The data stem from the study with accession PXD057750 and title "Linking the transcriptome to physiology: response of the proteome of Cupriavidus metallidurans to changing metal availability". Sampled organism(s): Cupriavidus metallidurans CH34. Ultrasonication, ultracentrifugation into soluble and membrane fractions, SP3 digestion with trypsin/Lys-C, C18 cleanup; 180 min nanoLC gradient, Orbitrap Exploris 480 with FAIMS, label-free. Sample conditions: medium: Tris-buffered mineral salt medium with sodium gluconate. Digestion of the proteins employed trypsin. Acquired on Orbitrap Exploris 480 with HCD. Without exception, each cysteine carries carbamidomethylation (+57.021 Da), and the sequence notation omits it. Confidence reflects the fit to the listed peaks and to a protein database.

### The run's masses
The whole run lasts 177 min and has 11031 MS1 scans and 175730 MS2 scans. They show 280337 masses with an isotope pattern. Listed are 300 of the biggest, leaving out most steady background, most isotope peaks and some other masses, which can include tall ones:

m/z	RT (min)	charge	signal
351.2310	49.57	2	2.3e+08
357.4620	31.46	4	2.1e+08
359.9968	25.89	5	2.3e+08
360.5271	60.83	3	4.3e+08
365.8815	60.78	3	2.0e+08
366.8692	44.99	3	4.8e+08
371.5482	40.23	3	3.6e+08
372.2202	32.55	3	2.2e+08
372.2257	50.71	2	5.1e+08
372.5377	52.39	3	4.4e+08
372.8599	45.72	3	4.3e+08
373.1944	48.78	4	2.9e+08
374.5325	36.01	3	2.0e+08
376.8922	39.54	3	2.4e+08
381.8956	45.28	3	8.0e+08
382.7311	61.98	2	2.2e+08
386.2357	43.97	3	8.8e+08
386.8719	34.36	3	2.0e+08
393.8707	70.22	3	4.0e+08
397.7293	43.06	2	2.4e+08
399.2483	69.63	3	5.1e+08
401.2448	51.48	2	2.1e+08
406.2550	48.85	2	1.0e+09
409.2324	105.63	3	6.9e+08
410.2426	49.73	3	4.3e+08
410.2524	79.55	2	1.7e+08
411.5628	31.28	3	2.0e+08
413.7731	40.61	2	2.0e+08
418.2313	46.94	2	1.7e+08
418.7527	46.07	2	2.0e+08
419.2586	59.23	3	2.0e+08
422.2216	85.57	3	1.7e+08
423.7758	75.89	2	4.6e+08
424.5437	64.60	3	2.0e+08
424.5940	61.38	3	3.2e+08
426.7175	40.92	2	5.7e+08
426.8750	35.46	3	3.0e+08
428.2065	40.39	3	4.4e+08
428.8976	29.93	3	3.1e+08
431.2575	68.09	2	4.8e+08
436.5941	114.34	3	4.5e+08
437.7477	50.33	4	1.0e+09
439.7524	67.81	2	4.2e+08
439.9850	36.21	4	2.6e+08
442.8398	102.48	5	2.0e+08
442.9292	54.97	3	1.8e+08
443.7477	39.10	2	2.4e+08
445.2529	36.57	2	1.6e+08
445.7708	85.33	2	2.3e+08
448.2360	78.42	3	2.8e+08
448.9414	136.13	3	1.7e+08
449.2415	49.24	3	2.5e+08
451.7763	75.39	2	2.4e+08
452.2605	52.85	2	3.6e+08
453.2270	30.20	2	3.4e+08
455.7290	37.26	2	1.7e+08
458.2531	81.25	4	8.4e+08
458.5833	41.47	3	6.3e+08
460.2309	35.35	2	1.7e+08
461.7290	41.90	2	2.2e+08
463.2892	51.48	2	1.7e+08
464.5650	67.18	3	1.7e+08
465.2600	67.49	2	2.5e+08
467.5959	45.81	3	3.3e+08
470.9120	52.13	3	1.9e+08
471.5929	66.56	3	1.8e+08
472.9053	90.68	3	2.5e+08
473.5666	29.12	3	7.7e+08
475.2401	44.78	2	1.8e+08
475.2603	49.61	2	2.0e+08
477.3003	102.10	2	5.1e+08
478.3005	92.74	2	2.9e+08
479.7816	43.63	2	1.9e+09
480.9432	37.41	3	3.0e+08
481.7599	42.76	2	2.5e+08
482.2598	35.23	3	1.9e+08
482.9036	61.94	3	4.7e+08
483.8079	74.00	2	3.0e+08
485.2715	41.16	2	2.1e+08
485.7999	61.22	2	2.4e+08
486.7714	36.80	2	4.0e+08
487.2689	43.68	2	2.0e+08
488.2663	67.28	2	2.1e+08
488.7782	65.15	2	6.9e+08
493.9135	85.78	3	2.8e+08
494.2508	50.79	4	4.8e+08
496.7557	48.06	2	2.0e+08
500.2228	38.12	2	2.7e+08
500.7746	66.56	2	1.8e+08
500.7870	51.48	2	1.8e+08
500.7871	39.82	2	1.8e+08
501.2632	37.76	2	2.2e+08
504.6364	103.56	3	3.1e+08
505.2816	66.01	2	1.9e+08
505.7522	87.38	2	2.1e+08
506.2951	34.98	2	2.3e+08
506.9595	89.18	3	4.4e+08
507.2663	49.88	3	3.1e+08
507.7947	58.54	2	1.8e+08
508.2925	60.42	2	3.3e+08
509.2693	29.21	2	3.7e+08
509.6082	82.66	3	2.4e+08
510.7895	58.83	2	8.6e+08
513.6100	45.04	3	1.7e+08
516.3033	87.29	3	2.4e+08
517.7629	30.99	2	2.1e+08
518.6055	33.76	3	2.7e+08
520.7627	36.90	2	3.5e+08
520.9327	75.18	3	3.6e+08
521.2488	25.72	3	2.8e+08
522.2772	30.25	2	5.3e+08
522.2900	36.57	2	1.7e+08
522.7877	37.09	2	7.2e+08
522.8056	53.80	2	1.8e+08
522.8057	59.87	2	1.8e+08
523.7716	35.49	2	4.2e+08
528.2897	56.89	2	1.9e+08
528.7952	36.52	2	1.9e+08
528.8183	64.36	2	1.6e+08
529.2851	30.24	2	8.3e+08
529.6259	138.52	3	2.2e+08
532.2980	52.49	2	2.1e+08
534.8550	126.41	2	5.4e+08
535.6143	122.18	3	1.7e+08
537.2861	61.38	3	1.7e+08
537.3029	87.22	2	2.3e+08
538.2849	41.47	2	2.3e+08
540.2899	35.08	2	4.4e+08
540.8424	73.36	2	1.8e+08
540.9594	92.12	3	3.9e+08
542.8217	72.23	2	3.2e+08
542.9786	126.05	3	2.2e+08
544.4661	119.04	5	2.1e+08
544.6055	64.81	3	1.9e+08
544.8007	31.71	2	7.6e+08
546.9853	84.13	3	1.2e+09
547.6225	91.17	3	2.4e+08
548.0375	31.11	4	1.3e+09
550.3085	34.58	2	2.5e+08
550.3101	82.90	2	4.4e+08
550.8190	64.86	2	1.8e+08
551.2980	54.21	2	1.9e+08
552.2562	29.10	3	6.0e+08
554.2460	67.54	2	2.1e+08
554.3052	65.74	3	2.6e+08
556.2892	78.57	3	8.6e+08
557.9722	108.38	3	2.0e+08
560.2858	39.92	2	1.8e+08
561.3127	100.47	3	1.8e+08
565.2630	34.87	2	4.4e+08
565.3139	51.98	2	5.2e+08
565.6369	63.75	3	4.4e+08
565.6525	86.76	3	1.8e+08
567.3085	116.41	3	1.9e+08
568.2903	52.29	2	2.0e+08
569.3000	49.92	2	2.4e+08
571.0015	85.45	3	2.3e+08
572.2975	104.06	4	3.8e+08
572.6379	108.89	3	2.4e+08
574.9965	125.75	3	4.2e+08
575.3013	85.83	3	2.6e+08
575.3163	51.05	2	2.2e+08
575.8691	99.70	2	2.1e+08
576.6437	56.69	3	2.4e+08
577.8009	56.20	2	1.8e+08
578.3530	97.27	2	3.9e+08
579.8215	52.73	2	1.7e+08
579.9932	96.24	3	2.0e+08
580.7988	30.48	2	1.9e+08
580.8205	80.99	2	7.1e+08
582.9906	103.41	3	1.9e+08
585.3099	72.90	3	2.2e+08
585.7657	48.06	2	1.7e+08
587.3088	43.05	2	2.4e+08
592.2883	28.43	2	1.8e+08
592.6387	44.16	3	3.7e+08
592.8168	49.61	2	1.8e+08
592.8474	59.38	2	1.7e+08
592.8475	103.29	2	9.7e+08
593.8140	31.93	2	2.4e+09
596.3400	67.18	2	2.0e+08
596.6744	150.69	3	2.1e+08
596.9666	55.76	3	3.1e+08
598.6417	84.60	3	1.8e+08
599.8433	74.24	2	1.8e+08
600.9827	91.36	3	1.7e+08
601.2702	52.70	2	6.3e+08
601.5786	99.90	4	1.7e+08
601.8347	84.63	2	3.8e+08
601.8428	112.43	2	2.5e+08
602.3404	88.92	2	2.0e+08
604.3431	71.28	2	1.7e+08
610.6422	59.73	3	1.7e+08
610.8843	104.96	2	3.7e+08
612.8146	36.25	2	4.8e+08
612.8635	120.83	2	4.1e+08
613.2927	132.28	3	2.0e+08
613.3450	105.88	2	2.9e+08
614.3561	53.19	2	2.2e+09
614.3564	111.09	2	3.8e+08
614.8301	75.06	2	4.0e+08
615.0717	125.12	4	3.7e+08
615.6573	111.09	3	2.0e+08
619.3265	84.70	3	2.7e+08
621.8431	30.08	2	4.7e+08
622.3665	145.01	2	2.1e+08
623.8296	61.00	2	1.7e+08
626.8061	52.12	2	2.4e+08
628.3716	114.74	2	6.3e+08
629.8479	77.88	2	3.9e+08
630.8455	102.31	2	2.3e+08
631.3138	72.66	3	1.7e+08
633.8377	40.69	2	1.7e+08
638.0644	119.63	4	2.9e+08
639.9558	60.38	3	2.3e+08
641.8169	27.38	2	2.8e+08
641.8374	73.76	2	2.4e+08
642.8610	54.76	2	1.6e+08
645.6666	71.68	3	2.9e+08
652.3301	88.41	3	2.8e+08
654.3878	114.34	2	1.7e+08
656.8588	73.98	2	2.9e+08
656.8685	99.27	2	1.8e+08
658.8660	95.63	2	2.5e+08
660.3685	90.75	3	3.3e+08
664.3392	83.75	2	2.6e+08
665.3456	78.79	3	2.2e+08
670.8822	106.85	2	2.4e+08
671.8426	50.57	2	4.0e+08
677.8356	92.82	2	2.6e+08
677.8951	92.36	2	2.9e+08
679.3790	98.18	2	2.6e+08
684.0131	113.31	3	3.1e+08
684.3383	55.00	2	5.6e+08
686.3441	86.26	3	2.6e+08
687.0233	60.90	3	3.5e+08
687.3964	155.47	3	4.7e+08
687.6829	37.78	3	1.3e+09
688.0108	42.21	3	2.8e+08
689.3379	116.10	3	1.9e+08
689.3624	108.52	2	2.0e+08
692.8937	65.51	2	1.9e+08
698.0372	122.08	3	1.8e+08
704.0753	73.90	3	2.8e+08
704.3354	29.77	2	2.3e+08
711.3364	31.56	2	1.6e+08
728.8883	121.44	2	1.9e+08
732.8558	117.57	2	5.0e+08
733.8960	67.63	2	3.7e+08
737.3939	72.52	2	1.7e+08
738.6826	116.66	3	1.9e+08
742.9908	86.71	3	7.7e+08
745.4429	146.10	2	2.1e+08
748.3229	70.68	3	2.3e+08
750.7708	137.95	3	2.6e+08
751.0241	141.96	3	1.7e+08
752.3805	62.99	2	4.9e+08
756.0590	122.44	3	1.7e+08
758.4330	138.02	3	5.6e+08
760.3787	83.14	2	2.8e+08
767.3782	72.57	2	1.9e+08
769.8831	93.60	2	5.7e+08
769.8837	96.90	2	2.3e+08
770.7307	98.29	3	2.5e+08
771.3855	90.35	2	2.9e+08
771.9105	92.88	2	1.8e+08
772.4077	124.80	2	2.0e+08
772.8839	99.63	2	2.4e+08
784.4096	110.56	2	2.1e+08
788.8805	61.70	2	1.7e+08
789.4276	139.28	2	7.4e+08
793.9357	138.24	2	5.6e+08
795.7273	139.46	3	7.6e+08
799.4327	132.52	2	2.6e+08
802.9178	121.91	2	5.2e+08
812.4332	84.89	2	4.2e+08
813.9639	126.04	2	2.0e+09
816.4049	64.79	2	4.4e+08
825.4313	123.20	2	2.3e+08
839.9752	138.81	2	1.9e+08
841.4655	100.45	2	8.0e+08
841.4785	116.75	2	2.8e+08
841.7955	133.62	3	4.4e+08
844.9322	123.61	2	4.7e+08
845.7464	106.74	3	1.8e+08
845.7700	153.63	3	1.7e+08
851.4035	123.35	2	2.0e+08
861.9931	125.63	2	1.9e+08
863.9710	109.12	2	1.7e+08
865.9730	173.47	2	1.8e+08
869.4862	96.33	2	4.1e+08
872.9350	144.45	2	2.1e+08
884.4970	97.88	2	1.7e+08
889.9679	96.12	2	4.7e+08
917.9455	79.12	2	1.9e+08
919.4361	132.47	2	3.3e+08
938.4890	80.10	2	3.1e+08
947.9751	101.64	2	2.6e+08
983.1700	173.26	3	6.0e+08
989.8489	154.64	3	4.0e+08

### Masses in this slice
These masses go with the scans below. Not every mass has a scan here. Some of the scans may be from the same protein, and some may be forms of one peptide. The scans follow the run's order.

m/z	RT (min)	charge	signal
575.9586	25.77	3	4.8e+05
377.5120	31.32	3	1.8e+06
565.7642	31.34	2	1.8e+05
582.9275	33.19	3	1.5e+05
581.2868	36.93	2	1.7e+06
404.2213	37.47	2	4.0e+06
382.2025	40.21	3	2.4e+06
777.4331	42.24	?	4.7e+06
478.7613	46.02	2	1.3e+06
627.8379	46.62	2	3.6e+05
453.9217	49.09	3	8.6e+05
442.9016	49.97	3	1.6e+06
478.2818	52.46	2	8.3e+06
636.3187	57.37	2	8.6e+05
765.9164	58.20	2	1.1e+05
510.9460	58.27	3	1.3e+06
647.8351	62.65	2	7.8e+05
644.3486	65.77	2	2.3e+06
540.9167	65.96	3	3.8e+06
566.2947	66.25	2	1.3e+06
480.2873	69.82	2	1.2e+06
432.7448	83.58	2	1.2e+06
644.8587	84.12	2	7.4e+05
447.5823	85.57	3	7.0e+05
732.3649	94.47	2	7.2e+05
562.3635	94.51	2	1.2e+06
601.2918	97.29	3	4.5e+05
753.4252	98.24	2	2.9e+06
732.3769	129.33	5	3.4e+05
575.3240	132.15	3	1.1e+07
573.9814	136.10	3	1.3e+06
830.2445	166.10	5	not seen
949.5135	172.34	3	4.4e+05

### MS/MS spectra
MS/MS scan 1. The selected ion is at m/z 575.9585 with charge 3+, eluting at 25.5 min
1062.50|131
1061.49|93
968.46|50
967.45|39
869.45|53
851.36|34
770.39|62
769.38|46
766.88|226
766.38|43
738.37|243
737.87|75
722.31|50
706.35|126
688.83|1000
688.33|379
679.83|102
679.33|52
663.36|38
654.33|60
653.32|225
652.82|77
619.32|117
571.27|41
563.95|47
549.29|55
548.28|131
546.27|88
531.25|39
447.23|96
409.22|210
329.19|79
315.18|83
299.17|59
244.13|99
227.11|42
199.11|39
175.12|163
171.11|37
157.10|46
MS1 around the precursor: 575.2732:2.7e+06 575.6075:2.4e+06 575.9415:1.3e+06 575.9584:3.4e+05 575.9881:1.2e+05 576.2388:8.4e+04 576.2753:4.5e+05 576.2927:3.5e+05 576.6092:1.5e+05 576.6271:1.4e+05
Identified fragments: -
Possible peptides: not identified

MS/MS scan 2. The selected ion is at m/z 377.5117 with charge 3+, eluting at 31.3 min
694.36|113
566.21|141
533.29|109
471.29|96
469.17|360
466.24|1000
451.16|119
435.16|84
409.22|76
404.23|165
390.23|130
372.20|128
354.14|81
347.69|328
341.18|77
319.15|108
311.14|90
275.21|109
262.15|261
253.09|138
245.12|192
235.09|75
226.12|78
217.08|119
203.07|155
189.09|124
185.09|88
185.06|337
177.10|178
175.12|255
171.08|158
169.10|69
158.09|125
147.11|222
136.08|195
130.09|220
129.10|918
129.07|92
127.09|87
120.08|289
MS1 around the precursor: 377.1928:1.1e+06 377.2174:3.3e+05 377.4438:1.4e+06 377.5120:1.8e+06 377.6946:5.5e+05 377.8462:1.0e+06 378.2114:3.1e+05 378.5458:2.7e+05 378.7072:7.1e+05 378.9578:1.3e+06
Identified fragments: 120.08 is immonium F; 158.09 is y1-NH3; 175.12 is y1; 189.09 is a2; 217.08 is b2; 235.09 is b4^2; 245.12 is y2-NH3; 253.09 is int. HD; 262.15 is y2; 354.14 is b3; 409.22 is y3; 451.16 is b4-H2O; 466.24 is y4; 469.17 is b4; 566.21 is b5
Possible peptides:
#1 DTHDPVGFSR [very high, 99%]
From: Acyl-CoA dehydrogenase-like protein (Rmet_4575, Q1LEI9)

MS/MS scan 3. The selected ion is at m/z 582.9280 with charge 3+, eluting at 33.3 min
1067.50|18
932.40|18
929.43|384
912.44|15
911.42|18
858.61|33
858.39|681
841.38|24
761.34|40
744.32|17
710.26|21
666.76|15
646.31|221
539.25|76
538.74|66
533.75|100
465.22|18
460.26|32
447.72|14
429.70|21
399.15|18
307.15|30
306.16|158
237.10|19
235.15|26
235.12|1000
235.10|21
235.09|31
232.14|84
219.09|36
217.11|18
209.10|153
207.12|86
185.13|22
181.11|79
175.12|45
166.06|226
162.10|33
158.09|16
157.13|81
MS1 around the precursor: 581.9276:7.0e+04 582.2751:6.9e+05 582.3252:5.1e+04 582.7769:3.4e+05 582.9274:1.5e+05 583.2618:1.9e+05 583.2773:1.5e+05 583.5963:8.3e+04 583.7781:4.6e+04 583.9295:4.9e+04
Identified fragments: -
Possible peptides: not identified

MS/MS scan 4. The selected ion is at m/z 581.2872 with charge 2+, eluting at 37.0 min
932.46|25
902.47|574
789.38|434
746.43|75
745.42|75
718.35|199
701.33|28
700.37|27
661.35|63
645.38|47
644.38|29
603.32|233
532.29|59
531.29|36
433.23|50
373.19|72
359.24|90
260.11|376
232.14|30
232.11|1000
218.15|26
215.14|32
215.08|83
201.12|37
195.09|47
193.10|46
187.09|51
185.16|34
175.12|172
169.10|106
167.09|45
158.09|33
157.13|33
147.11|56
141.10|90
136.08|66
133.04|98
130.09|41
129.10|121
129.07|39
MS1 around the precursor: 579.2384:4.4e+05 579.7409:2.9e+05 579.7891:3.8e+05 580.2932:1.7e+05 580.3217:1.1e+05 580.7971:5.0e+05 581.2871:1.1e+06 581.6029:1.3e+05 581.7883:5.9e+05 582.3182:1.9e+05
Identified fragments: 133.04 is a1; 158.09 is y1-NH3; 175.12 is y1; 232.11 is a2; 260.11 is b2; 373.19 is b3; 532.29 is y5; 603.32 is y6; 718.35 is y7; 789.38 is y8; 902.47 is y9
Possible peptides:
#1 CVIADATNAAR [very high, 99%]
From: Acyl-CoA dehydrogenase-like protein (Rmet_4575, Q1LEI9)

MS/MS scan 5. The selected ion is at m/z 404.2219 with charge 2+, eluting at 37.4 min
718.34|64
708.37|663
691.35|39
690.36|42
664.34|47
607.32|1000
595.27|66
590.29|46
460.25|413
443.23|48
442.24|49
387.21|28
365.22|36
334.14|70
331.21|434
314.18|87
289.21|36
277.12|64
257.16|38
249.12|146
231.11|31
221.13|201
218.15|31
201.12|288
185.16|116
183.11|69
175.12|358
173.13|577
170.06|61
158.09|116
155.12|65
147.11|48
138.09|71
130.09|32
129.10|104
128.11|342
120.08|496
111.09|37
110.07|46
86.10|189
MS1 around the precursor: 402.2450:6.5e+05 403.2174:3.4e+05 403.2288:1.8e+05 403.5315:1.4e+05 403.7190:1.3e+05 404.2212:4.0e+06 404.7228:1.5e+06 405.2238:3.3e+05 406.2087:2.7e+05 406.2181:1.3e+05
Identified fragments: 120.08 is immonium F; 158.09 is y1-NH3; 173.13 is a2; 175.12 is y1; 183.11 is b2-H2O; 201.12 is b2; 221.13 is int. TF-CO; 231.11 is int. TF-H2O; 249.12 is int. TF; 257.16 is y2-NH3; 277.12 is int. FE; 314.18 is y3-NH3; 331.21 is y3; 334.14 is int. FEG; 442.24 is y4-H2O; 443.23 is y4-NH3; 460.25 is y4; 590.29 is y5-NH3; 607.32 is y5; 690.36 is y6-H2O; 708.37 is y6
Possible peptides:
#1 VTFEGVR [high, 95%]
From: Acyl-CoA dehydrogenase-like protein (Rmet_4575, Q1LEI9)

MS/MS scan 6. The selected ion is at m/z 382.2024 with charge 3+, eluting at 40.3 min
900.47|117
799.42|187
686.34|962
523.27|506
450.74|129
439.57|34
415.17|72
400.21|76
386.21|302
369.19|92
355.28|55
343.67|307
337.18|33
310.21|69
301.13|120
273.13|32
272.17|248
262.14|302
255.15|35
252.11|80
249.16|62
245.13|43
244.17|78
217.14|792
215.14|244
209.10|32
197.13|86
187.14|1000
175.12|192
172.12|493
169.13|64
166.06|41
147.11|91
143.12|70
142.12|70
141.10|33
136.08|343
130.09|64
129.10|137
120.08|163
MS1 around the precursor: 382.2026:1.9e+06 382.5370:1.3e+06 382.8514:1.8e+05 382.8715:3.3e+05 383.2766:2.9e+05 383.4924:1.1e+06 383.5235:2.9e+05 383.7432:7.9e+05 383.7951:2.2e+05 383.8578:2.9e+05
Identified fragments: 136.08 is immonium Y; 175.12 is y1; 187.14 is int. IT-CO; 197.13 is int. IT-H2O; 215.14 is int. IT; 217.14 is a2; 245.13 is b2; 252.11 is int. HN; 255.15 is y2-NH3; 262.14 is y4^2; 272.17 is y2; 273.13 is int. YH-CO; 301.13 is int. YH; 343.67 is y5^2; 369.19 is y3-NH3; 386.21 is y3; 400.21 is y6^2; 450.74 is y7^2; 523.27 is y4; 686.34 is y5; 799.42 is y6; 900.47 is y7
Possible peptides:
#1 MITIYHNPR [very high, 99%]
From: Arsenate reductase (yfgD, Q1LHR8)

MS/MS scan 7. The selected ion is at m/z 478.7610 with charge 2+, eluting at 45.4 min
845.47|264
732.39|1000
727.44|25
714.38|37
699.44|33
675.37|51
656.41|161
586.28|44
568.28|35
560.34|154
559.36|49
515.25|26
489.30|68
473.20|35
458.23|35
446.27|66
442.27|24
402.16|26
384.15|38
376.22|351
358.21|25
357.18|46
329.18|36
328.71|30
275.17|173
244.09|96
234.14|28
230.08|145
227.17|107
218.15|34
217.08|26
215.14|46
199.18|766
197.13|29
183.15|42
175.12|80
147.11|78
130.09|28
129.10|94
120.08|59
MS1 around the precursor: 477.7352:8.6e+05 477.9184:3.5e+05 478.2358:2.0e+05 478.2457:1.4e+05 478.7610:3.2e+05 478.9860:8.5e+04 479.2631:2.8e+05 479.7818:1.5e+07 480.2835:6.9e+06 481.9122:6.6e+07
Identified fragments: 175.12 is y1; 230.08 is b2; 328.71 is y6^2; 446.27 is y4; 559.36 is y5; 656.41 is y6; 727.44 is y7
Possible peptides:
#1 DNAPISALR [high, 90%]
From: Acyl-CoA dehydrogenase-like protein (Rmet_4575, Q1LEI9)

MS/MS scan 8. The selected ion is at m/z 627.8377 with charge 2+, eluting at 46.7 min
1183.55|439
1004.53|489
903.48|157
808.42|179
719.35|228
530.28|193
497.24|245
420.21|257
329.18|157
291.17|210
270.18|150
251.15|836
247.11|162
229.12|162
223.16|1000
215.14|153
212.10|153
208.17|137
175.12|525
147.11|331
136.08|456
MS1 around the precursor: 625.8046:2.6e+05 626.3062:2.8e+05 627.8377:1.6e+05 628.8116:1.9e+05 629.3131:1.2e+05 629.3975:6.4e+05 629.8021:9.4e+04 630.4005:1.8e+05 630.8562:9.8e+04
Identified fragments: 147.11 is y1; 215.14 is int. LT; 223.16 is a2; 229.12 is int. LD; 251.15 is b2; 291.17 is y3; 420.21 is y4; 719.35 is y7; 903.48 is y9; 1004.53 is y10
Possible peptides:
#1 HLTALALDEGSK [very high, 99%]
From: Acyl-CoA dehydrogenase-like protein (Rmet_4575, Q1LEI9)

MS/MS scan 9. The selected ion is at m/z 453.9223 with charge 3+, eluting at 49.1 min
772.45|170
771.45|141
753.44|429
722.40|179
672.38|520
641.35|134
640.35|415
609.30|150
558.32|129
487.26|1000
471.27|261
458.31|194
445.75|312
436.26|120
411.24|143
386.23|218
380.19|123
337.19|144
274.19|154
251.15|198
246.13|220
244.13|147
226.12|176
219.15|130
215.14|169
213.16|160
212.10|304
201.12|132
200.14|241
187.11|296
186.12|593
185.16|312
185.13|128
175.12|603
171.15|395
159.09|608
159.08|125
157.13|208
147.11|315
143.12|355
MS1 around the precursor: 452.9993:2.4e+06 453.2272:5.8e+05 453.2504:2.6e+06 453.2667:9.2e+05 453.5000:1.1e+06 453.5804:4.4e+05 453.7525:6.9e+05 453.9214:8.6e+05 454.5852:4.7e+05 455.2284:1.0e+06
Identified fragments: 175.12 is y1; 200.14 is a3; 274.19 is y2; 380.19 is int. ELH; 411.24 is y3; 445.75 is y7^2; 640.35 is y5; 753.44 is y6
Possible peptides:
#1 GGLELHLTQHVR [very high, 99%]
From: Universal stress protein (uspA7, Q1LL85)

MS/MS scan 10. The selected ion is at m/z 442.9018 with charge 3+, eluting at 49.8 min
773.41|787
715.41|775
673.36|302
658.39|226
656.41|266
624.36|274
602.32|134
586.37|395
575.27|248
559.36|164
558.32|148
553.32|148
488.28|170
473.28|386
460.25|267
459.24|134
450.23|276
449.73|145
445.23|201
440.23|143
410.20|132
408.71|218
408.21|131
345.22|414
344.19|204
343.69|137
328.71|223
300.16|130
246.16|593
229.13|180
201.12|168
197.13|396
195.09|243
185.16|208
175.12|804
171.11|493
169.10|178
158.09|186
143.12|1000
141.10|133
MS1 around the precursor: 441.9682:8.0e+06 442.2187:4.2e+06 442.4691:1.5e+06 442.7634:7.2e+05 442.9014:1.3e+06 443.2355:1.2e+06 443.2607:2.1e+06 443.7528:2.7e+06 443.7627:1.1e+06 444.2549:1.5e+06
Identified fragments: 158.09 is y1-NH3; 175.12 is y1; 410.20 is b4-H2O; 440.23 is y3; 553.32 is y4; 575.27 is b5; 624.36 is y5
Possible peptides:
#1 QIGEFQALQHR [moderate, 75%]
#2 none of these [very low, 25%]
From: Acyl-CoA dehydrogenase-like protein (Rmet_4575, Q1LEI9), if the peptide is right

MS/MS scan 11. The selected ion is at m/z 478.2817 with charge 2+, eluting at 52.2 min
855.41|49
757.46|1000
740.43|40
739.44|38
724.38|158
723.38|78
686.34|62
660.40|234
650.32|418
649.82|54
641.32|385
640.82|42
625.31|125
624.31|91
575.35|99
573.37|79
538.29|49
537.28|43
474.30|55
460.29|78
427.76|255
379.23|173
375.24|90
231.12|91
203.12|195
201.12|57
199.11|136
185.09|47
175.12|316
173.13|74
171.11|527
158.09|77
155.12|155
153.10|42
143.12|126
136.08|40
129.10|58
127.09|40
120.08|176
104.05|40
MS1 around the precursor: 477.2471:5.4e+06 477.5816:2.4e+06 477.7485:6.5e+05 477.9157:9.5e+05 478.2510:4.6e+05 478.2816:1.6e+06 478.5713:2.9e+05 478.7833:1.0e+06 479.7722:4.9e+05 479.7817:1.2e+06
Identified fragments: 158.09 is y1-NH3; 171.11 is a2; 173.13 is int. SL-CO; 175.12 is y1; 185.09 is int. PS; 199.11 is b2; 201.12 is int. SL; 379.23 is y7^2; 427.76 is y8^2; 460.29 is y4; 573.37 is y5; 660.40 is y6; 739.44 is y7-H2O; 740.43 is y7-NH3; 757.46 is y7
Possible peptides:
#1 TPPSLATLR [very high, 99%]
From: Arsenate reductase (yfgD, Q1LHR8)

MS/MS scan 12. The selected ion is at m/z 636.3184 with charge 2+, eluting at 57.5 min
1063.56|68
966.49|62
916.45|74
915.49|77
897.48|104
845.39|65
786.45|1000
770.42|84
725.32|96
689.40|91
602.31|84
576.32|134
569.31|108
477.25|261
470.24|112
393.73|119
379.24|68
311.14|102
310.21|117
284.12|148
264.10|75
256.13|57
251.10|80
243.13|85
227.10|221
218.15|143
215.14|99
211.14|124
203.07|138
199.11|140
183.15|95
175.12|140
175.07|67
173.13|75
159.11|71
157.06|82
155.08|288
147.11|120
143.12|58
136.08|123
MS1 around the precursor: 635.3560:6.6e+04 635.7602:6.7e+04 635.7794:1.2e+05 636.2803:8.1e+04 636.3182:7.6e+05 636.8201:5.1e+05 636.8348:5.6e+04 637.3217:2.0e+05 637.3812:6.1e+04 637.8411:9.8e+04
Identified fragments: 147.11 is y1; 155.08 is int. GP; 175.07 is a2; 183.15 is int. PL-CO; 199.11 is int. PE-CO; 203.07 is b2; 211.14 is int. PL; 218.15 is y2; 227.10 is int. PE; 284.12 is int. GPE; 310.21 is int. PLV; 393.73 is y7^2; 470.24 is int. PLVC; 477.25 is y4; 569.31 is int. PLVCV; 576.32 is y5; 689.40 is y6; 786.45 is y7; 897.48 is y8-H2O; 915.49 is y8
Possible peptides:
#1 SDGPEPLVCVAK [very high, 99%]
From: Acyl-CoA dehydrogenase-like protein (Rmet_4575, Q1LEI9)

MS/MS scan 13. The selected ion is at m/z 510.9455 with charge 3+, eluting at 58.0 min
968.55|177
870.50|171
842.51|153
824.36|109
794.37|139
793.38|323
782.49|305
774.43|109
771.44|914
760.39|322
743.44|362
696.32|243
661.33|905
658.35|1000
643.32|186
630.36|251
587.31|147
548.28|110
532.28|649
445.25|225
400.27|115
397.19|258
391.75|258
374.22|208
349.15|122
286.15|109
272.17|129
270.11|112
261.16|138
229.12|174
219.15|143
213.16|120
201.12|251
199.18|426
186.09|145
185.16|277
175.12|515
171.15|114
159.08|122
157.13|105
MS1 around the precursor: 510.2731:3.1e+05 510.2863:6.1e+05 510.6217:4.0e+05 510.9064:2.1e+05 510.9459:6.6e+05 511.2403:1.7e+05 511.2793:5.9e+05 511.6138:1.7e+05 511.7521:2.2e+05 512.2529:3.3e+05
Identified fragments: 159.08 is int. SA; 175.12 is y1; 185.16 is int. LV-CO; 201.12 is int. VE-CO; 213.16 is int. LV; 229.12 is int. VE; 286.15 is y2-NH3; 374.22 is y3; 445.25 is y4; 532.28 is y5; 587.31 is b5; 630.36 is a6; 643.32 is y6-H2O; 658.35 is b6; 661.33 is y6; 743.44 is a7; 760.39 is y7; 771.44 is b7; 842.51 is a8; 870.50 is b8
Possible peptides:
#1 SRETLALVESAAQR [very high, 99%]
From: Arsenate reductase (yfgD, Q1LHR8)

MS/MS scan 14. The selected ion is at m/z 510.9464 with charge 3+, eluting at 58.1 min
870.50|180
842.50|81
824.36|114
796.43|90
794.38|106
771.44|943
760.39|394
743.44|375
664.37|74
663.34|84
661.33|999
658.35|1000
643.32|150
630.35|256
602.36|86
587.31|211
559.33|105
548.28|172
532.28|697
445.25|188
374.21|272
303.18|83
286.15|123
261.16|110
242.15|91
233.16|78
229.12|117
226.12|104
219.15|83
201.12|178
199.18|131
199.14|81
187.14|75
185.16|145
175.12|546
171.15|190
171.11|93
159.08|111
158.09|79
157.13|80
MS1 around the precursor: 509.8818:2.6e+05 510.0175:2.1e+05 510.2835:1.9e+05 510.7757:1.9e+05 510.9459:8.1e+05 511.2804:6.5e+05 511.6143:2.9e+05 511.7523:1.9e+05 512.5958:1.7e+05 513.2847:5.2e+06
Same precursor as scan 13 and at about the same time. The peaks in common include scan 13's b7, b8, y1, y3, y4, y5, y6 and y7.
Identified fragments: 158.09 is y1-NH3; 159.08 is int. SA; 175.12 is y1; 201.12 is int. VE-CO; 229.12 is int. VE; 286.15 is y2-NH3; 303.18 is y2; 374.21 is y3; 445.25 is y4; 532.28 is y5; 587.31 is b5; 630.35 is a6; 643.32 is y6-H2O; 658.35 is b6; 661.33 is y6; 743.44 is a7; 760.39 is y7; 771.44 is b7; 870.50 is b8
Possible peptides:
#1 SRETLALVESAAQR [very high, 99%]
From: Arsenate reductase (yfgD, Q1LHR8)

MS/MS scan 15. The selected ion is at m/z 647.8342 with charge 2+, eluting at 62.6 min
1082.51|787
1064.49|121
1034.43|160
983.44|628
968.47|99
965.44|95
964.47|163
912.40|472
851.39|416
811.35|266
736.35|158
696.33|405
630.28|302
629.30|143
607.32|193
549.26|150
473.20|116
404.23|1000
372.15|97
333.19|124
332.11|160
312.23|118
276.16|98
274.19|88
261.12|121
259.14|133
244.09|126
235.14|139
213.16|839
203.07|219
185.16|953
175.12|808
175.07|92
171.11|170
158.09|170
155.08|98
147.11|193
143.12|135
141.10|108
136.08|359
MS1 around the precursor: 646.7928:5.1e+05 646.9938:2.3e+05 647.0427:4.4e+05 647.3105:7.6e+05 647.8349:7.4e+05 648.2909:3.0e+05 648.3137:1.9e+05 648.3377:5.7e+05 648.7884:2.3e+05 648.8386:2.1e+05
Identified fragments: 143.12 is int. VA-CO; 158.09 is y1-NH3; 171.11 is int. VA; 175.12 is y1; 185.16 is a2; 213.16 is b2; 312.23 is b3; 333.19 is y3; 549.26 is y5; 696.33 is y6; 811.35 is y7; 912.40 is y8; 965.44 is y9-H2O; 983.44 is y9; 1064.49 is y10-H2O; 1082.51 is y10
Possible peptides:
#1 IVVATDFSEASR [very high, 99%]
From: Universal stress protein (uspA7, Q1LL85)

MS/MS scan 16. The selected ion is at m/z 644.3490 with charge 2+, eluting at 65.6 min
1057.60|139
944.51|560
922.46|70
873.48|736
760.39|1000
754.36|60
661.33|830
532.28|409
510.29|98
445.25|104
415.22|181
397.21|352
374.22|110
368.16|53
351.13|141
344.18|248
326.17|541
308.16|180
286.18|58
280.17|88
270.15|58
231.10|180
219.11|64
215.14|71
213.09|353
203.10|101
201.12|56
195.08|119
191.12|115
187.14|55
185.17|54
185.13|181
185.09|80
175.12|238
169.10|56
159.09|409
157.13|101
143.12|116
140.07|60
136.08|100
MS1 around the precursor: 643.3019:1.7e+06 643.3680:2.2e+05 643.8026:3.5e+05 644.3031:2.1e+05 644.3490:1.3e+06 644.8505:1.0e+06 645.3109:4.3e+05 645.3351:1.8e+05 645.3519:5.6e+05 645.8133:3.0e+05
Compared with scan 13, this peptide measures about 243.13 Da lighter. Recurring here: scan 13's y1, y3, y4, y5, y6 and y7. Shifted by that mass: that scan's b5 to 344.18 (b3 here), b6 to 415.22 (b4 here).
Identified fragments: 157.13 is int. LA-CO; 175.12 is y1; 185.13 is int. LA; 187.14 is int. TL-CO; 203.10 is a2; 213.09 is b2-H2O; 215.14 is int. TL; 231.10 is b2; 326.17 is b3-H2O; 344.18 is b3; 374.22 is y3; 397.21 is b4-H2O; 415.22 is b4; 445.25 is y4; 510.29 is b5-H2O; 532.28 is y5; 661.33 is y6; 760.39 is y7; 873.48 is y8; 944.51 is y9; 1057.60 is y10
Possible peptides:
#1 ETLALVESAAQR [very high, 99%]
From: Arsenate reductase (yfgD, Q1LHR8)

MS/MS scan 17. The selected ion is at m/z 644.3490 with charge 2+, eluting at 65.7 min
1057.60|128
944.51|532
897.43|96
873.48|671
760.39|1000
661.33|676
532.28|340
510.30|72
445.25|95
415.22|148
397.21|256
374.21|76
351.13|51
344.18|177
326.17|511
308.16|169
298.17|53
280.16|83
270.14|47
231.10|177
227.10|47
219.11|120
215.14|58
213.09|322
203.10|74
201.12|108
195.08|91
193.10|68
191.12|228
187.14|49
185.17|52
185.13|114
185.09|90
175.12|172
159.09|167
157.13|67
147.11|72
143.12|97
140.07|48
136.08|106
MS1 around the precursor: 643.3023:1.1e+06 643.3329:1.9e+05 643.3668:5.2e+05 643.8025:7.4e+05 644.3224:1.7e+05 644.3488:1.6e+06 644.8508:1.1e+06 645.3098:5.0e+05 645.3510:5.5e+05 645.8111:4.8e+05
The same precursor as scan 16 and at about the same time. Recurring here: scan 16's y3, y4, y5, y6, y7, y8, y9 and y10.
Identified fragments: 157.13 is int. LA-CO; 175.12 is y1; 185.13 is int. LA; 187.14 is int. TL-CO; 203.10 is a2; 213.09 is b2-H2O; 215.14 is int. TL; 231.10 is b2; 326.17 is b3-H2O; 344.18 is b3; 374.21 is y3; 397.21 is b4-H2O; 415.22 is b4; 445.25 is y4; 510.30 is b5-H2O; 532.28 is y5; 661.33 is y6; 760.39 is y7; 873.48 is y8; 944.51 is y9; 1057.60 is y10
Possible peptides:
#1 ETLALVESAAQR [very high, 99%]
From: Arsenate reductase (yfgD, Q1LHR8)

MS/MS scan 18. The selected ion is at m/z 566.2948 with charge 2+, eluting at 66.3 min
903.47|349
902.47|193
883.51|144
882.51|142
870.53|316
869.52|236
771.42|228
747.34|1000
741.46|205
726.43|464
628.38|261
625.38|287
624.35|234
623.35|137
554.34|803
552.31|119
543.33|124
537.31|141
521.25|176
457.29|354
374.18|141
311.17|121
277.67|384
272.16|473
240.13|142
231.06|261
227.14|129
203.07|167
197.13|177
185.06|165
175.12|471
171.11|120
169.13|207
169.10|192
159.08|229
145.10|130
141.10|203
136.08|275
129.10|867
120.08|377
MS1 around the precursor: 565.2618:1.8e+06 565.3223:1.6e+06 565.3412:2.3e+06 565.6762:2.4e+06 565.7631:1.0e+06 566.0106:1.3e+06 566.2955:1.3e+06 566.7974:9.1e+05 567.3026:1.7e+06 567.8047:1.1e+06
Identified fragments: 159.08 is b2; 175.12 is y1; 272.16 is b3; 374.18 is y7^2; 521.25 is y5; 747.34 is y7
Possible peptides:
#1 SALLPEMASGR [very high, 99%]
From: Acyl-CoA dehydrogenase-like protein (Rmet_4575, Q1LEI9)
Probably co-isolated: KPVVGFIAGVTAPPGKR/3 at m/z 565.34, with 457.29 is y4; 554.34 is y5; 625.38 is y6; 628.38 is b6; 726.43 is y7; 869.52 is b9; 882.51 is y9

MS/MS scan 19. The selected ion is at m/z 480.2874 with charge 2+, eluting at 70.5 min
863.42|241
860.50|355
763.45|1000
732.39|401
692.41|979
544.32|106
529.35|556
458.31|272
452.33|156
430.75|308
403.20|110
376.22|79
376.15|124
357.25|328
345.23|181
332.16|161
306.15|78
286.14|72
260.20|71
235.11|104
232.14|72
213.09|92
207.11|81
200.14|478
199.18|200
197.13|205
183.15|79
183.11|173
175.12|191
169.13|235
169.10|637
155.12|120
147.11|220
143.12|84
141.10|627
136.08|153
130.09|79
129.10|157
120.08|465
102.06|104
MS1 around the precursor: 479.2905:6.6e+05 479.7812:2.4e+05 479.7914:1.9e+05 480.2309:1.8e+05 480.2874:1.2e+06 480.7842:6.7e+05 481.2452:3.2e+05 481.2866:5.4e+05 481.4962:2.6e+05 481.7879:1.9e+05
Identified fragments: 136.08 is immonium Y; 141.10 is int. PA-CO; 169.10 is int. PA; 169.13 is a2; 175.12 is y1; 197.13 is b2; 207.11 is int. AY-CO; 232.14 is y2; 235.11 is int. AY; 306.15 is int. AYA; 332.16 is int. PAY; 345.23 is y3; 403.20 is int. PAYA; 430.75 is y8^2; 458.31 is y4; 529.35 is y5; 692.41 is y6; 763.45 is y7; 860.50 is y8
Possible peptides:
#1 VPAYALLGR [very high, 99%]
From: Acyl-CoA dehydrogenase-like protein (Rmet_4575, Q1LEI9)

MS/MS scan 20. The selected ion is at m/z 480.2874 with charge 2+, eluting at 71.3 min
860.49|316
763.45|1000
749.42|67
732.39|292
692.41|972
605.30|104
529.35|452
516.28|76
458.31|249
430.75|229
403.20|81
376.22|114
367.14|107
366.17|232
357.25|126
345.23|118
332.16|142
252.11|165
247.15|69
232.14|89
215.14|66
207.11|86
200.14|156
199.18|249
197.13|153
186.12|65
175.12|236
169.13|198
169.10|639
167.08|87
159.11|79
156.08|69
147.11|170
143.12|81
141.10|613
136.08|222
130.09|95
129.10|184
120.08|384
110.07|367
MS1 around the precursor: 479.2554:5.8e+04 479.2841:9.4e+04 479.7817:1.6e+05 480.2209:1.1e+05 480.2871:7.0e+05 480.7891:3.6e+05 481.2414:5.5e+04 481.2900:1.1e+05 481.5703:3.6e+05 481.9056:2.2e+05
The same precursor as scan 19. Recurring here: that scan's y2, y3, y4, y5, y6, y7, y8 and y8^2.
Identified fragments: 136.08 is immonium Y; 141.10 is int. PA-CO; 169.10 is int. PA; 169.13 is a2; 175.12 is y1; 197.13 is b2; 232.14 is y2; 332.16 is int. PAY; 345.23 is y3; 403.20 is int. PAYA; 430.75 is y8^2; 458.31 is y4; 529.35 is y5; 692.41 is y6; 763.45 is y7; 860.49 is y8
Possible peptides:
#1 VPAYALLGR [very high, 99%]
From: Acyl-CoA dehydrogenase-like protein (Rmet_4575, Q1LEI9)

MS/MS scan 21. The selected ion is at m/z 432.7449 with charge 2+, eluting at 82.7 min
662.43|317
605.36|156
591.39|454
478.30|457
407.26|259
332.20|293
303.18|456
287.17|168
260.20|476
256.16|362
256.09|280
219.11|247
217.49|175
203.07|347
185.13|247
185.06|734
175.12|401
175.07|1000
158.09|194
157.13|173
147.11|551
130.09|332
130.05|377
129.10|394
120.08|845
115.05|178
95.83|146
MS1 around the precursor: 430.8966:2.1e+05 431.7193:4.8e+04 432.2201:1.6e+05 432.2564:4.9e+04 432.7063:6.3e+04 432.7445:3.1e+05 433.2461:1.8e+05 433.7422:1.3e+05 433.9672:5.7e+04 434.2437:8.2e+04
Identified fragments: 120.08 is immonium F; 129.10 is y1-H2O; 130.09 is y1-NH3; 147.11 is y1; 157.13 is int. AL-CO; 175.07 is a2; 185.06 is b2-H2O; 185.13 is int. AL; 203.07 is b2; 219.11 is int. AF; 256.09 is b3-H2O; 256.16 is int. ALA; 260.20 is y2; 332.20 is int. LAF; 407.26 is y3; 478.30 is y4; 591.39 is y5; 662.43 is y6
Possible peptides:
#1 DSALAFLK [very high, 99%]
From: Acyl-CoA dehydrogenase-like protein (Rmet_4575, Q1LEI9)

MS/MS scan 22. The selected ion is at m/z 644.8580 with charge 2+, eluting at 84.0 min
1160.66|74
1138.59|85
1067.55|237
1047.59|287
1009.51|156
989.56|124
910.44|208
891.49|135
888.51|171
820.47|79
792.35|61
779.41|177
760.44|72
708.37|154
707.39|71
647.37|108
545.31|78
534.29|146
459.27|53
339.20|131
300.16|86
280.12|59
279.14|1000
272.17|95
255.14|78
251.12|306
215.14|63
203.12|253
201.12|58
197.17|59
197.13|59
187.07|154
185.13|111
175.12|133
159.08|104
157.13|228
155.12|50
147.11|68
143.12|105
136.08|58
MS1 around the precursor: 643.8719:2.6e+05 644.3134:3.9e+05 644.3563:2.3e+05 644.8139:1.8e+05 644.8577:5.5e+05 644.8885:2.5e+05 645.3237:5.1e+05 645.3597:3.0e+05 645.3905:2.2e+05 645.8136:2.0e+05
Identified fragments: 147.11 is y1; 159.08 is a2; 187.07 is b2; 201.12 is y2-NH3; 300.16 is b3; 534.29 is y6; 647.37 is y7; 888.51 is y10; 989.56 is y11
Possible peptides:
#1 DALTGALLGSTAAK [very high, 99%]
From: Universal stress protein (uspA7, Q1LL85)

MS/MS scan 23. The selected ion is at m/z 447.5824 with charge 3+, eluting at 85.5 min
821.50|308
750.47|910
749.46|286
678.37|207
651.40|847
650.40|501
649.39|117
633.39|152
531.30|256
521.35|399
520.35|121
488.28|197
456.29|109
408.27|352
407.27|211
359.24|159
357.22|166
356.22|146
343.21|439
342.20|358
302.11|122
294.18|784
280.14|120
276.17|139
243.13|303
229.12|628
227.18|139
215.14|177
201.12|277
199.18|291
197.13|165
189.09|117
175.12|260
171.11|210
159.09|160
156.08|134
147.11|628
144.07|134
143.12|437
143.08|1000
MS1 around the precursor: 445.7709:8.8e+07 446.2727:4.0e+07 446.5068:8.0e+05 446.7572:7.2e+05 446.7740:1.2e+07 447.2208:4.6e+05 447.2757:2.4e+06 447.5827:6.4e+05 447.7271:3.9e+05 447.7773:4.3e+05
Identified fragments: 143.08 is b2; 175.12 is y1; 280.14 is b3; 359.24 is y3; 488.28 is y4; 531.30 is y9^2
Possible peptides:
#1 AAHLFAEIELAR [high, 90%]
From: Acyl-CoA dehydrogenase-like protein (Rmet_4575, Q1LEI9)

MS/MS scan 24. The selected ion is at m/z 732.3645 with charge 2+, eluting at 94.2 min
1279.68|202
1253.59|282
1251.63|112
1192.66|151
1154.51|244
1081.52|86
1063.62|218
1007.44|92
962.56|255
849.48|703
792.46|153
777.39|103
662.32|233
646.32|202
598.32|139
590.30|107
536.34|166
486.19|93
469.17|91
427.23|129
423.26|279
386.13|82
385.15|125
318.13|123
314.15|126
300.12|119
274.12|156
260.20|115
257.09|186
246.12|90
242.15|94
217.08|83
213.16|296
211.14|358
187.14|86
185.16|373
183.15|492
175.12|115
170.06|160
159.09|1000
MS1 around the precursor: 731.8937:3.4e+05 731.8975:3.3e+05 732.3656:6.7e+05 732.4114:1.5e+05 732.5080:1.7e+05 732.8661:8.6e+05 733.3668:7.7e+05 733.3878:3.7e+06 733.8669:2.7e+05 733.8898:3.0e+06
Identified fragments: 175.12 is y1; 183.15 is a2; 211.14 is b2; 777.39 is y6; 1007.44 is y8; 1154.51 is y9; 1253.59 is y10
Possible peptides:
#1 PIVFDDTQEMLR [high, 90%]
From: Acyl-CoA dehydrogenase-like protein (Rmet_4575, Q1LEI9)

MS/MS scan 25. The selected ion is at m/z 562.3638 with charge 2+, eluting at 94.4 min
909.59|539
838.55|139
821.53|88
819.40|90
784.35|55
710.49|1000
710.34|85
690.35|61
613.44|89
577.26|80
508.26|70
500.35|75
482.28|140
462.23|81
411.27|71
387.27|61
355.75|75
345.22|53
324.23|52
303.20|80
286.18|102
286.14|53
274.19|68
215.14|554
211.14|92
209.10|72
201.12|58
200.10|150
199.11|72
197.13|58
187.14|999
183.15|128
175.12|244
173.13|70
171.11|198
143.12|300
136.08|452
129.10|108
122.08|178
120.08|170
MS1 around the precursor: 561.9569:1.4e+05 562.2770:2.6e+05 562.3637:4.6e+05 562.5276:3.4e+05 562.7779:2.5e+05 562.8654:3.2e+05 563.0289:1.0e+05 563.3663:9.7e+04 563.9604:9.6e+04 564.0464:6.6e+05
Identified fragments: 175.12 is y1; 183.15 is int. PL-CO; 187.14 is a2; 197.13 is b2-H2O; 200.10 is int. AQ; 211.14 is int. PL; 215.14 is b2; 274.19 is y2; 286.18 is b3; 324.23 is int. PLL; 355.75 is y6^2; 387.27 is y3; 500.35 is y4; 613.44 is y5; 710.49 is y6; 821.53 is y7-NH3; 838.55 is y7; 909.59 is y8
Possible peptides:
#1 TLAQPLLIVR [very high, 99%]
From: Universal stress protein (uspA7, Q1LL85)

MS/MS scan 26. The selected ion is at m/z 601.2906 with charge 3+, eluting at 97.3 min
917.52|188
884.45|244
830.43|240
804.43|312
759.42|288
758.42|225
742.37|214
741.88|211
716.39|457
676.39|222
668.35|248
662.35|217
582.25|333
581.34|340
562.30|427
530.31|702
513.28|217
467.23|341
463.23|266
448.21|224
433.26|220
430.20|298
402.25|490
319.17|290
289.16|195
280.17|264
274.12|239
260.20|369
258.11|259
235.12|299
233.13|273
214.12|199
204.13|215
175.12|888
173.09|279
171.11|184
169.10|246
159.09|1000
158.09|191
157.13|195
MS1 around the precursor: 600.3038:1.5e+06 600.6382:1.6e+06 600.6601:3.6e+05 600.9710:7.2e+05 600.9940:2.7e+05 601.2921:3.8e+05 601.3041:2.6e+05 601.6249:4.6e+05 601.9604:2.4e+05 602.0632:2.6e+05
Identified fragments: 158.09 is y1-NH3; 159.09 is immonium W; 171.11 is int. LG; 173.09 is b2; 175.12 is y1; 258.11 is int. QE; 289.16 is y2; 402.25 is y3; 430.20 is b4; 513.28 is y4-NH3; 530.31 is y4; 716.39 is y5; 830.43 is y6
Possible peptides:
#1 TAQEWLGDANWQLNR [very high, 99%]
From: Acyl-CoA dehydrogenase-like protein (Rmet_4575, Q1LEI9)

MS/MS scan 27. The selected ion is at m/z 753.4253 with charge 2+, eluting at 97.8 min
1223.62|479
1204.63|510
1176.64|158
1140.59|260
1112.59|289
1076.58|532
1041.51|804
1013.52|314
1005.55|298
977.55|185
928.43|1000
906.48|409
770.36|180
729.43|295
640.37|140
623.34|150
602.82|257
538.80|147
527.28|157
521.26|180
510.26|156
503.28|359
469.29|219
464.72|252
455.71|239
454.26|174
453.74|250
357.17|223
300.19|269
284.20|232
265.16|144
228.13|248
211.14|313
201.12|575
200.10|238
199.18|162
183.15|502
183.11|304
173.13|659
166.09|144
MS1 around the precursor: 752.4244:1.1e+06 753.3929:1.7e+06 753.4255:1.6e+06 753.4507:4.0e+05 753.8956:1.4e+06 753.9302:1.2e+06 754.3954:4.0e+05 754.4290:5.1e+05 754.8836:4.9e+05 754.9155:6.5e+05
Identified fragments: 284.20 is y3-H2O; 453.74 is b9^2; 469.29 is b5; 503.28 is b10^2; 538.80 is b11^2; 602.82 is b12^2; 906.48 is b9; 977.55 is a10; 1005.55 is b10; 1076.58 is b11; 1176.64 is y11-NH3; 1204.63 is b12
Possible peptides:
#1 AAIGRPPENVAQLLG [high, 90%]
From: Arsenate reductase (yfgD, Q1LHR8)

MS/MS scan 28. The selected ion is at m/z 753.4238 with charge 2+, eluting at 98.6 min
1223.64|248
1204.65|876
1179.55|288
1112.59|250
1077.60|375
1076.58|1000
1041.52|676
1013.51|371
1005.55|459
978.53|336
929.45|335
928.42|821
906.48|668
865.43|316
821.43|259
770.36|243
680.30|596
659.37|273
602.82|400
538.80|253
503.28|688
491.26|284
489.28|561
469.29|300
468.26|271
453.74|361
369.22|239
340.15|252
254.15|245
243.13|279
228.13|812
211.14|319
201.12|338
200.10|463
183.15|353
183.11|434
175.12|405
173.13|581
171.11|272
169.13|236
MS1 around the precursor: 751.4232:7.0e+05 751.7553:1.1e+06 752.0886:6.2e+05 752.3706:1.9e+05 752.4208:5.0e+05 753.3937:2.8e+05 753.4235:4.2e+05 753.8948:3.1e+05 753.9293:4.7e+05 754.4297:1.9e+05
Same precursor as scan 27. Recurring here: that scan's b9, b9^2, b10, b10^2, b11, b11^2, b12 and b12^2.
Identified fragments: 171.11 is y2-H2O; 453.74 is b9^2; 469.29 is b5; 503.28 is b10^2; 538.80 is b11^2; 602.82 is b12^2; 659.37 is b13^2; 906.48 is b9; 1005.55 is b10; 1076.58 is b11; 1204.65 is b12
Possible peptides:
#1 AAIGRPPENVAQLLG [high, 90%]
From: Arsenate reductase (yfgD, Q1LHR8)

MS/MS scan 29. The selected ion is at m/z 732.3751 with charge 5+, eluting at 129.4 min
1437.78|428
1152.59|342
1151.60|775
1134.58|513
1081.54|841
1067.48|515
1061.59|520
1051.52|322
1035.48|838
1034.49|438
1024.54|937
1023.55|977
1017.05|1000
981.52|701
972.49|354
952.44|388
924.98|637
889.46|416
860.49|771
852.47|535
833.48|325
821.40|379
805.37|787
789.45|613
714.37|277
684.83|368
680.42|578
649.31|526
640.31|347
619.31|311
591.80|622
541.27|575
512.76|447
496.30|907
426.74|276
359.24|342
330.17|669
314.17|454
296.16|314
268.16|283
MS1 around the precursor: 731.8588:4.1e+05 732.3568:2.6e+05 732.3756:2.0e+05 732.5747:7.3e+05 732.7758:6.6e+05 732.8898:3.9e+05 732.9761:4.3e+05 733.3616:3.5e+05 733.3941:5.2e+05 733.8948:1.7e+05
Identified fragments: 296.16 is b3-H2O; 314.17 is b3; 359.24 is y3; 426.74 is y8^2; 496.30 is y4; 512.76 is y10^2; 541.27 is y11^2; 591.80 is y12^2; 640.31 is y13-H2O^2; 649.31 is y13^2; 680.42 is y6; 684.83 is y14^2; 833.48 is b8; 852.47 is y8; 889.46 is b17^2; 924.98 is b18^2; 981.52 is b19^2; 1017.05 is b20^2; 1061.59 is b10; 1081.54 is y11; 1437.78 is b14
Possible peptides:
#1 AELIVAHVLDPAAHPDQALAWAADTGGDGDALHIAR [high, 90%]
From: Universal stress protein (uspA7, Q1LL85)

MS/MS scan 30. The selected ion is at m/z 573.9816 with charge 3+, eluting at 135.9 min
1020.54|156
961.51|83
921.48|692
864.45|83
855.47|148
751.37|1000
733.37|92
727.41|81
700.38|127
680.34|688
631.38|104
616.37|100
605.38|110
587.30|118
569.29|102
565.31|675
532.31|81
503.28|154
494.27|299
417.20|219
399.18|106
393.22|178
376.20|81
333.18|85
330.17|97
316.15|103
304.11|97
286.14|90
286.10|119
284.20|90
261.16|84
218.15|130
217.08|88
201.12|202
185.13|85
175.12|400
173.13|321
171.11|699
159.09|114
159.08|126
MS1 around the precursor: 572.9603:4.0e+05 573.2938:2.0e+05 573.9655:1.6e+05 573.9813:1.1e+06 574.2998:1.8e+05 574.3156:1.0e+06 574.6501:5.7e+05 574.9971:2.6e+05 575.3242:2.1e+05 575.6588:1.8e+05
Identified fragments: 171.11 is b2; 173.13 is int. LS-CO; 175.12 is y1; 185.13 is int. IA; 201.12 is int. LS; 217.08 is int. SE; 284.20 is b3; 286.10 is int. SSE-H2O; 304.11 is int. SSE; 330.17 is int. SEL; 376.20 is y3-NH3; 393.22 is y3; 417.20 is int. LSSE; 494.27 is y4; 565.31 is y5; 569.29 is b6-H2O; 587.30 is b6; 680.34 is y6; 700.38 is b7; 733.37 is y7-H2O; 751.37 is y7; 864.45 is y8; 921.48 is y9; 1020.54 is y10
Possible peptides:
#1 AVLSSELVGIADATFAR [very high, 99%]
From: Acyl-CoA dehydrogenase-like protein (Rmet_4575, Q1LEI9)

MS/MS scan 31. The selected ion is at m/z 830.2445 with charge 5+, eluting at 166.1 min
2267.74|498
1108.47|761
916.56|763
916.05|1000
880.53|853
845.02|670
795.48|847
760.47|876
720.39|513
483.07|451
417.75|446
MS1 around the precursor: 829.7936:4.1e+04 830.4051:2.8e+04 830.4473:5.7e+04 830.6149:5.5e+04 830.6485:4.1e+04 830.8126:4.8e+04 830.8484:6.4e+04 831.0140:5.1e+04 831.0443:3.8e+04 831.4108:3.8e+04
Identified fragments: 795.48 is y14^2; 845.02 is y15^2; 880.53 is y16^2; 916.05 is y17^2; 1108.47 is b10
Possible peptides:
#1 DGESAYKELDLADPGLTDAELLAAVADNPILLQRPVVVR [low, 60%]
#2 none of these [low, 40%]
From: Arsenate reductase (yfgD, Q1LHR8), if the peptide is right

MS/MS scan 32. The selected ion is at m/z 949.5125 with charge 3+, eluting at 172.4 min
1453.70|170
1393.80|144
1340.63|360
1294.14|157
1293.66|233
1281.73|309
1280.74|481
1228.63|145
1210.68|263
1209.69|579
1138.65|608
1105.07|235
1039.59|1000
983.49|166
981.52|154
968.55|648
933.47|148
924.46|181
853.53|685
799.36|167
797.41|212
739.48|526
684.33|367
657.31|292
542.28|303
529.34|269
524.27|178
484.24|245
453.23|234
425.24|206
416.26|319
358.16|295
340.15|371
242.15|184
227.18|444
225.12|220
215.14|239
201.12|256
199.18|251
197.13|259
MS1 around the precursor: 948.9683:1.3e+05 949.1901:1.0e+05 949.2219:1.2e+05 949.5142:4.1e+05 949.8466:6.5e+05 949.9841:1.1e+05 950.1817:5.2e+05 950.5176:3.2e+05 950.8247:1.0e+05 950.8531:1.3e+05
Identified fragments: 199.18 is int. LL-CO; 215.14 is a2; 225.12 is b2-H2O; 227.18 is int. LL; 340.15 is b3-H2O; 358.16 is b3; 416.26 is y3; 453.23 is b4-H2O; 484.24 is int. PGLTD; 524.27 is b5-H2O; 529.34 is y4; 542.28 is b5; 657.31 is b6; 739.48 is y6; 853.53 is y7; 924.46 is b9; 968.55 is y8; 1039.59 is y9; 1138.65 is y10; 1209.69 is y11; 1280.74 is y12; 1340.63 is b13; 1393.80 is y13; 1453.70 is b14
Possible peptides:
#1 ELDLADPGLTDAELLAAVADNPILLQR [very high, 99%]
From: Arsenate reductase (yfgD, Q1LHR8)

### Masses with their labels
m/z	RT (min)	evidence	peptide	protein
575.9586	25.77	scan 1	not assigned	-
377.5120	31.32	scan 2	DTHDPVGFSR	Acyl-CoA dehydrogenase-like protein (Q1LEI9)
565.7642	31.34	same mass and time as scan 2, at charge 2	DTHDPVGFSR	Acyl-CoA dehydrogenase-like protein (Q1LEI9)
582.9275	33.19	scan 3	not assigned	-
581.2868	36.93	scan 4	CVIADATNAAR	Acyl-CoA dehydrogenase-like protein (Q1LEI9)
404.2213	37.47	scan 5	VTFEGVR	Acyl-CoA dehydrogenase-like protein (Q1LEI9)
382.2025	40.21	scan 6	MITIYHNPR	yfgD
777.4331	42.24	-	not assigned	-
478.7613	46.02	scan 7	DNAPISALR	Acyl-CoA dehydrogenase-like protein (Q1LEI9)
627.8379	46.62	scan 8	HLTALALDEGSK	Acyl-CoA dehydrogenase-like protein (Q1LEI9)
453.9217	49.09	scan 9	GGLELHLTQHVR	uspA7
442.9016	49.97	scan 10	QIGEFQALQHR (uncertain)	Acyl-CoA dehydrogenase-like protein (Q1LEI9), if the peptide is right
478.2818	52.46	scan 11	TPPSLATLR	yfgD
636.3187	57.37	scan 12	SDGPEPLVCVAK	Acyl-CoA dehydrogenase-like protein (Q1LEI9)
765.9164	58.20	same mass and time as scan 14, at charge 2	SRETLALVESAAQR	yfgD
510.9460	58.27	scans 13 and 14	SRETLALVESAAQR	yfgD
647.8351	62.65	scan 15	IVVATDFSEASR	uspA7
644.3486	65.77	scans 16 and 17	ETLALVESAAQR	yfgD
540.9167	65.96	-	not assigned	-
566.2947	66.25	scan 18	SALLPEMASGR	Acyl-CoA dehydrogenase-like protein (Q1LEI9)
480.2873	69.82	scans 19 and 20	VPAYALLGR	Acyl-CoA dehydrogenase-like protein (Q1LEI9)
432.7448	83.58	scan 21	DSALAFLK	Acyl-CoA dehydrogenase-like protein (Q1LEI9)
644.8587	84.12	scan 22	DALTGALLGSTAAK	uspA7
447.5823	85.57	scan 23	AAHLFAEIELAR	Acyl-CoA dehydrogenase-like protein (Q1LEI9)
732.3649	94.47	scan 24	PIVFDDTQEMLR	Acyl-CoA dehydrogenase-like protein (Q1LEI9)
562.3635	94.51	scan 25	TLAQPLLIVR	uspA7
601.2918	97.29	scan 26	TAQEWLGDANWQLNR	Acyl-CoA dehydrogenase-like protein (Q1LEI9)
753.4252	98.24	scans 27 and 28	AAIGRPPENVAQLLG	yfgD
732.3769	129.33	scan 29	AELIVAHVLDPAAHPDQALAWAADTGGDGDALHIAR	uspA7
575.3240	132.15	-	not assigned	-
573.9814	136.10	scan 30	AVLSSELVGIADATFAR	Acyl-CoA dehydrogenase-like protein (Q1LEI9)
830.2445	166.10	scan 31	DGESAYKELDLADPGLTDAELLAAVADNPILLQRPVVVR (uncertain)	yfgD, if the peptide is right
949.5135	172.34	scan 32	ELDLADPGLTDAELLAAVADNPILLQR	yfgD

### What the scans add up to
- Scans 2, 4, 5, 7, 8, 12, 18, 19, 20, 21, 23, 24, 26 and 30: 13 peptides of Acyl-CoA dehydrogenase-like protein (Rmet_4575, Q1LEI9). These scans cover residues 2-30, 34-43, 110-132, 199-225, 242-258, 283-294, 309-320 and 358-372 of its 379 residues. Scan 10 may belong here too.
- Scans 6, 11, 13, 14, 16, 17, 27, 28 and 32: 6 peptides of Arsenate reductase (yfgD, Q1LHR8). These scans cover residues 1-9, 13-26, 39-47, 70-96 and 105-119 of its 119 residues. Scan 31 may belong here too.
- Scans 9, 15, 22, 25 and 29: 5 peptides of Universal stress protein (uspA7, Q1LL85). These scans cover residues 41-76, 141-150, 160-171, 239-250 and 265-278 of its 297 residues.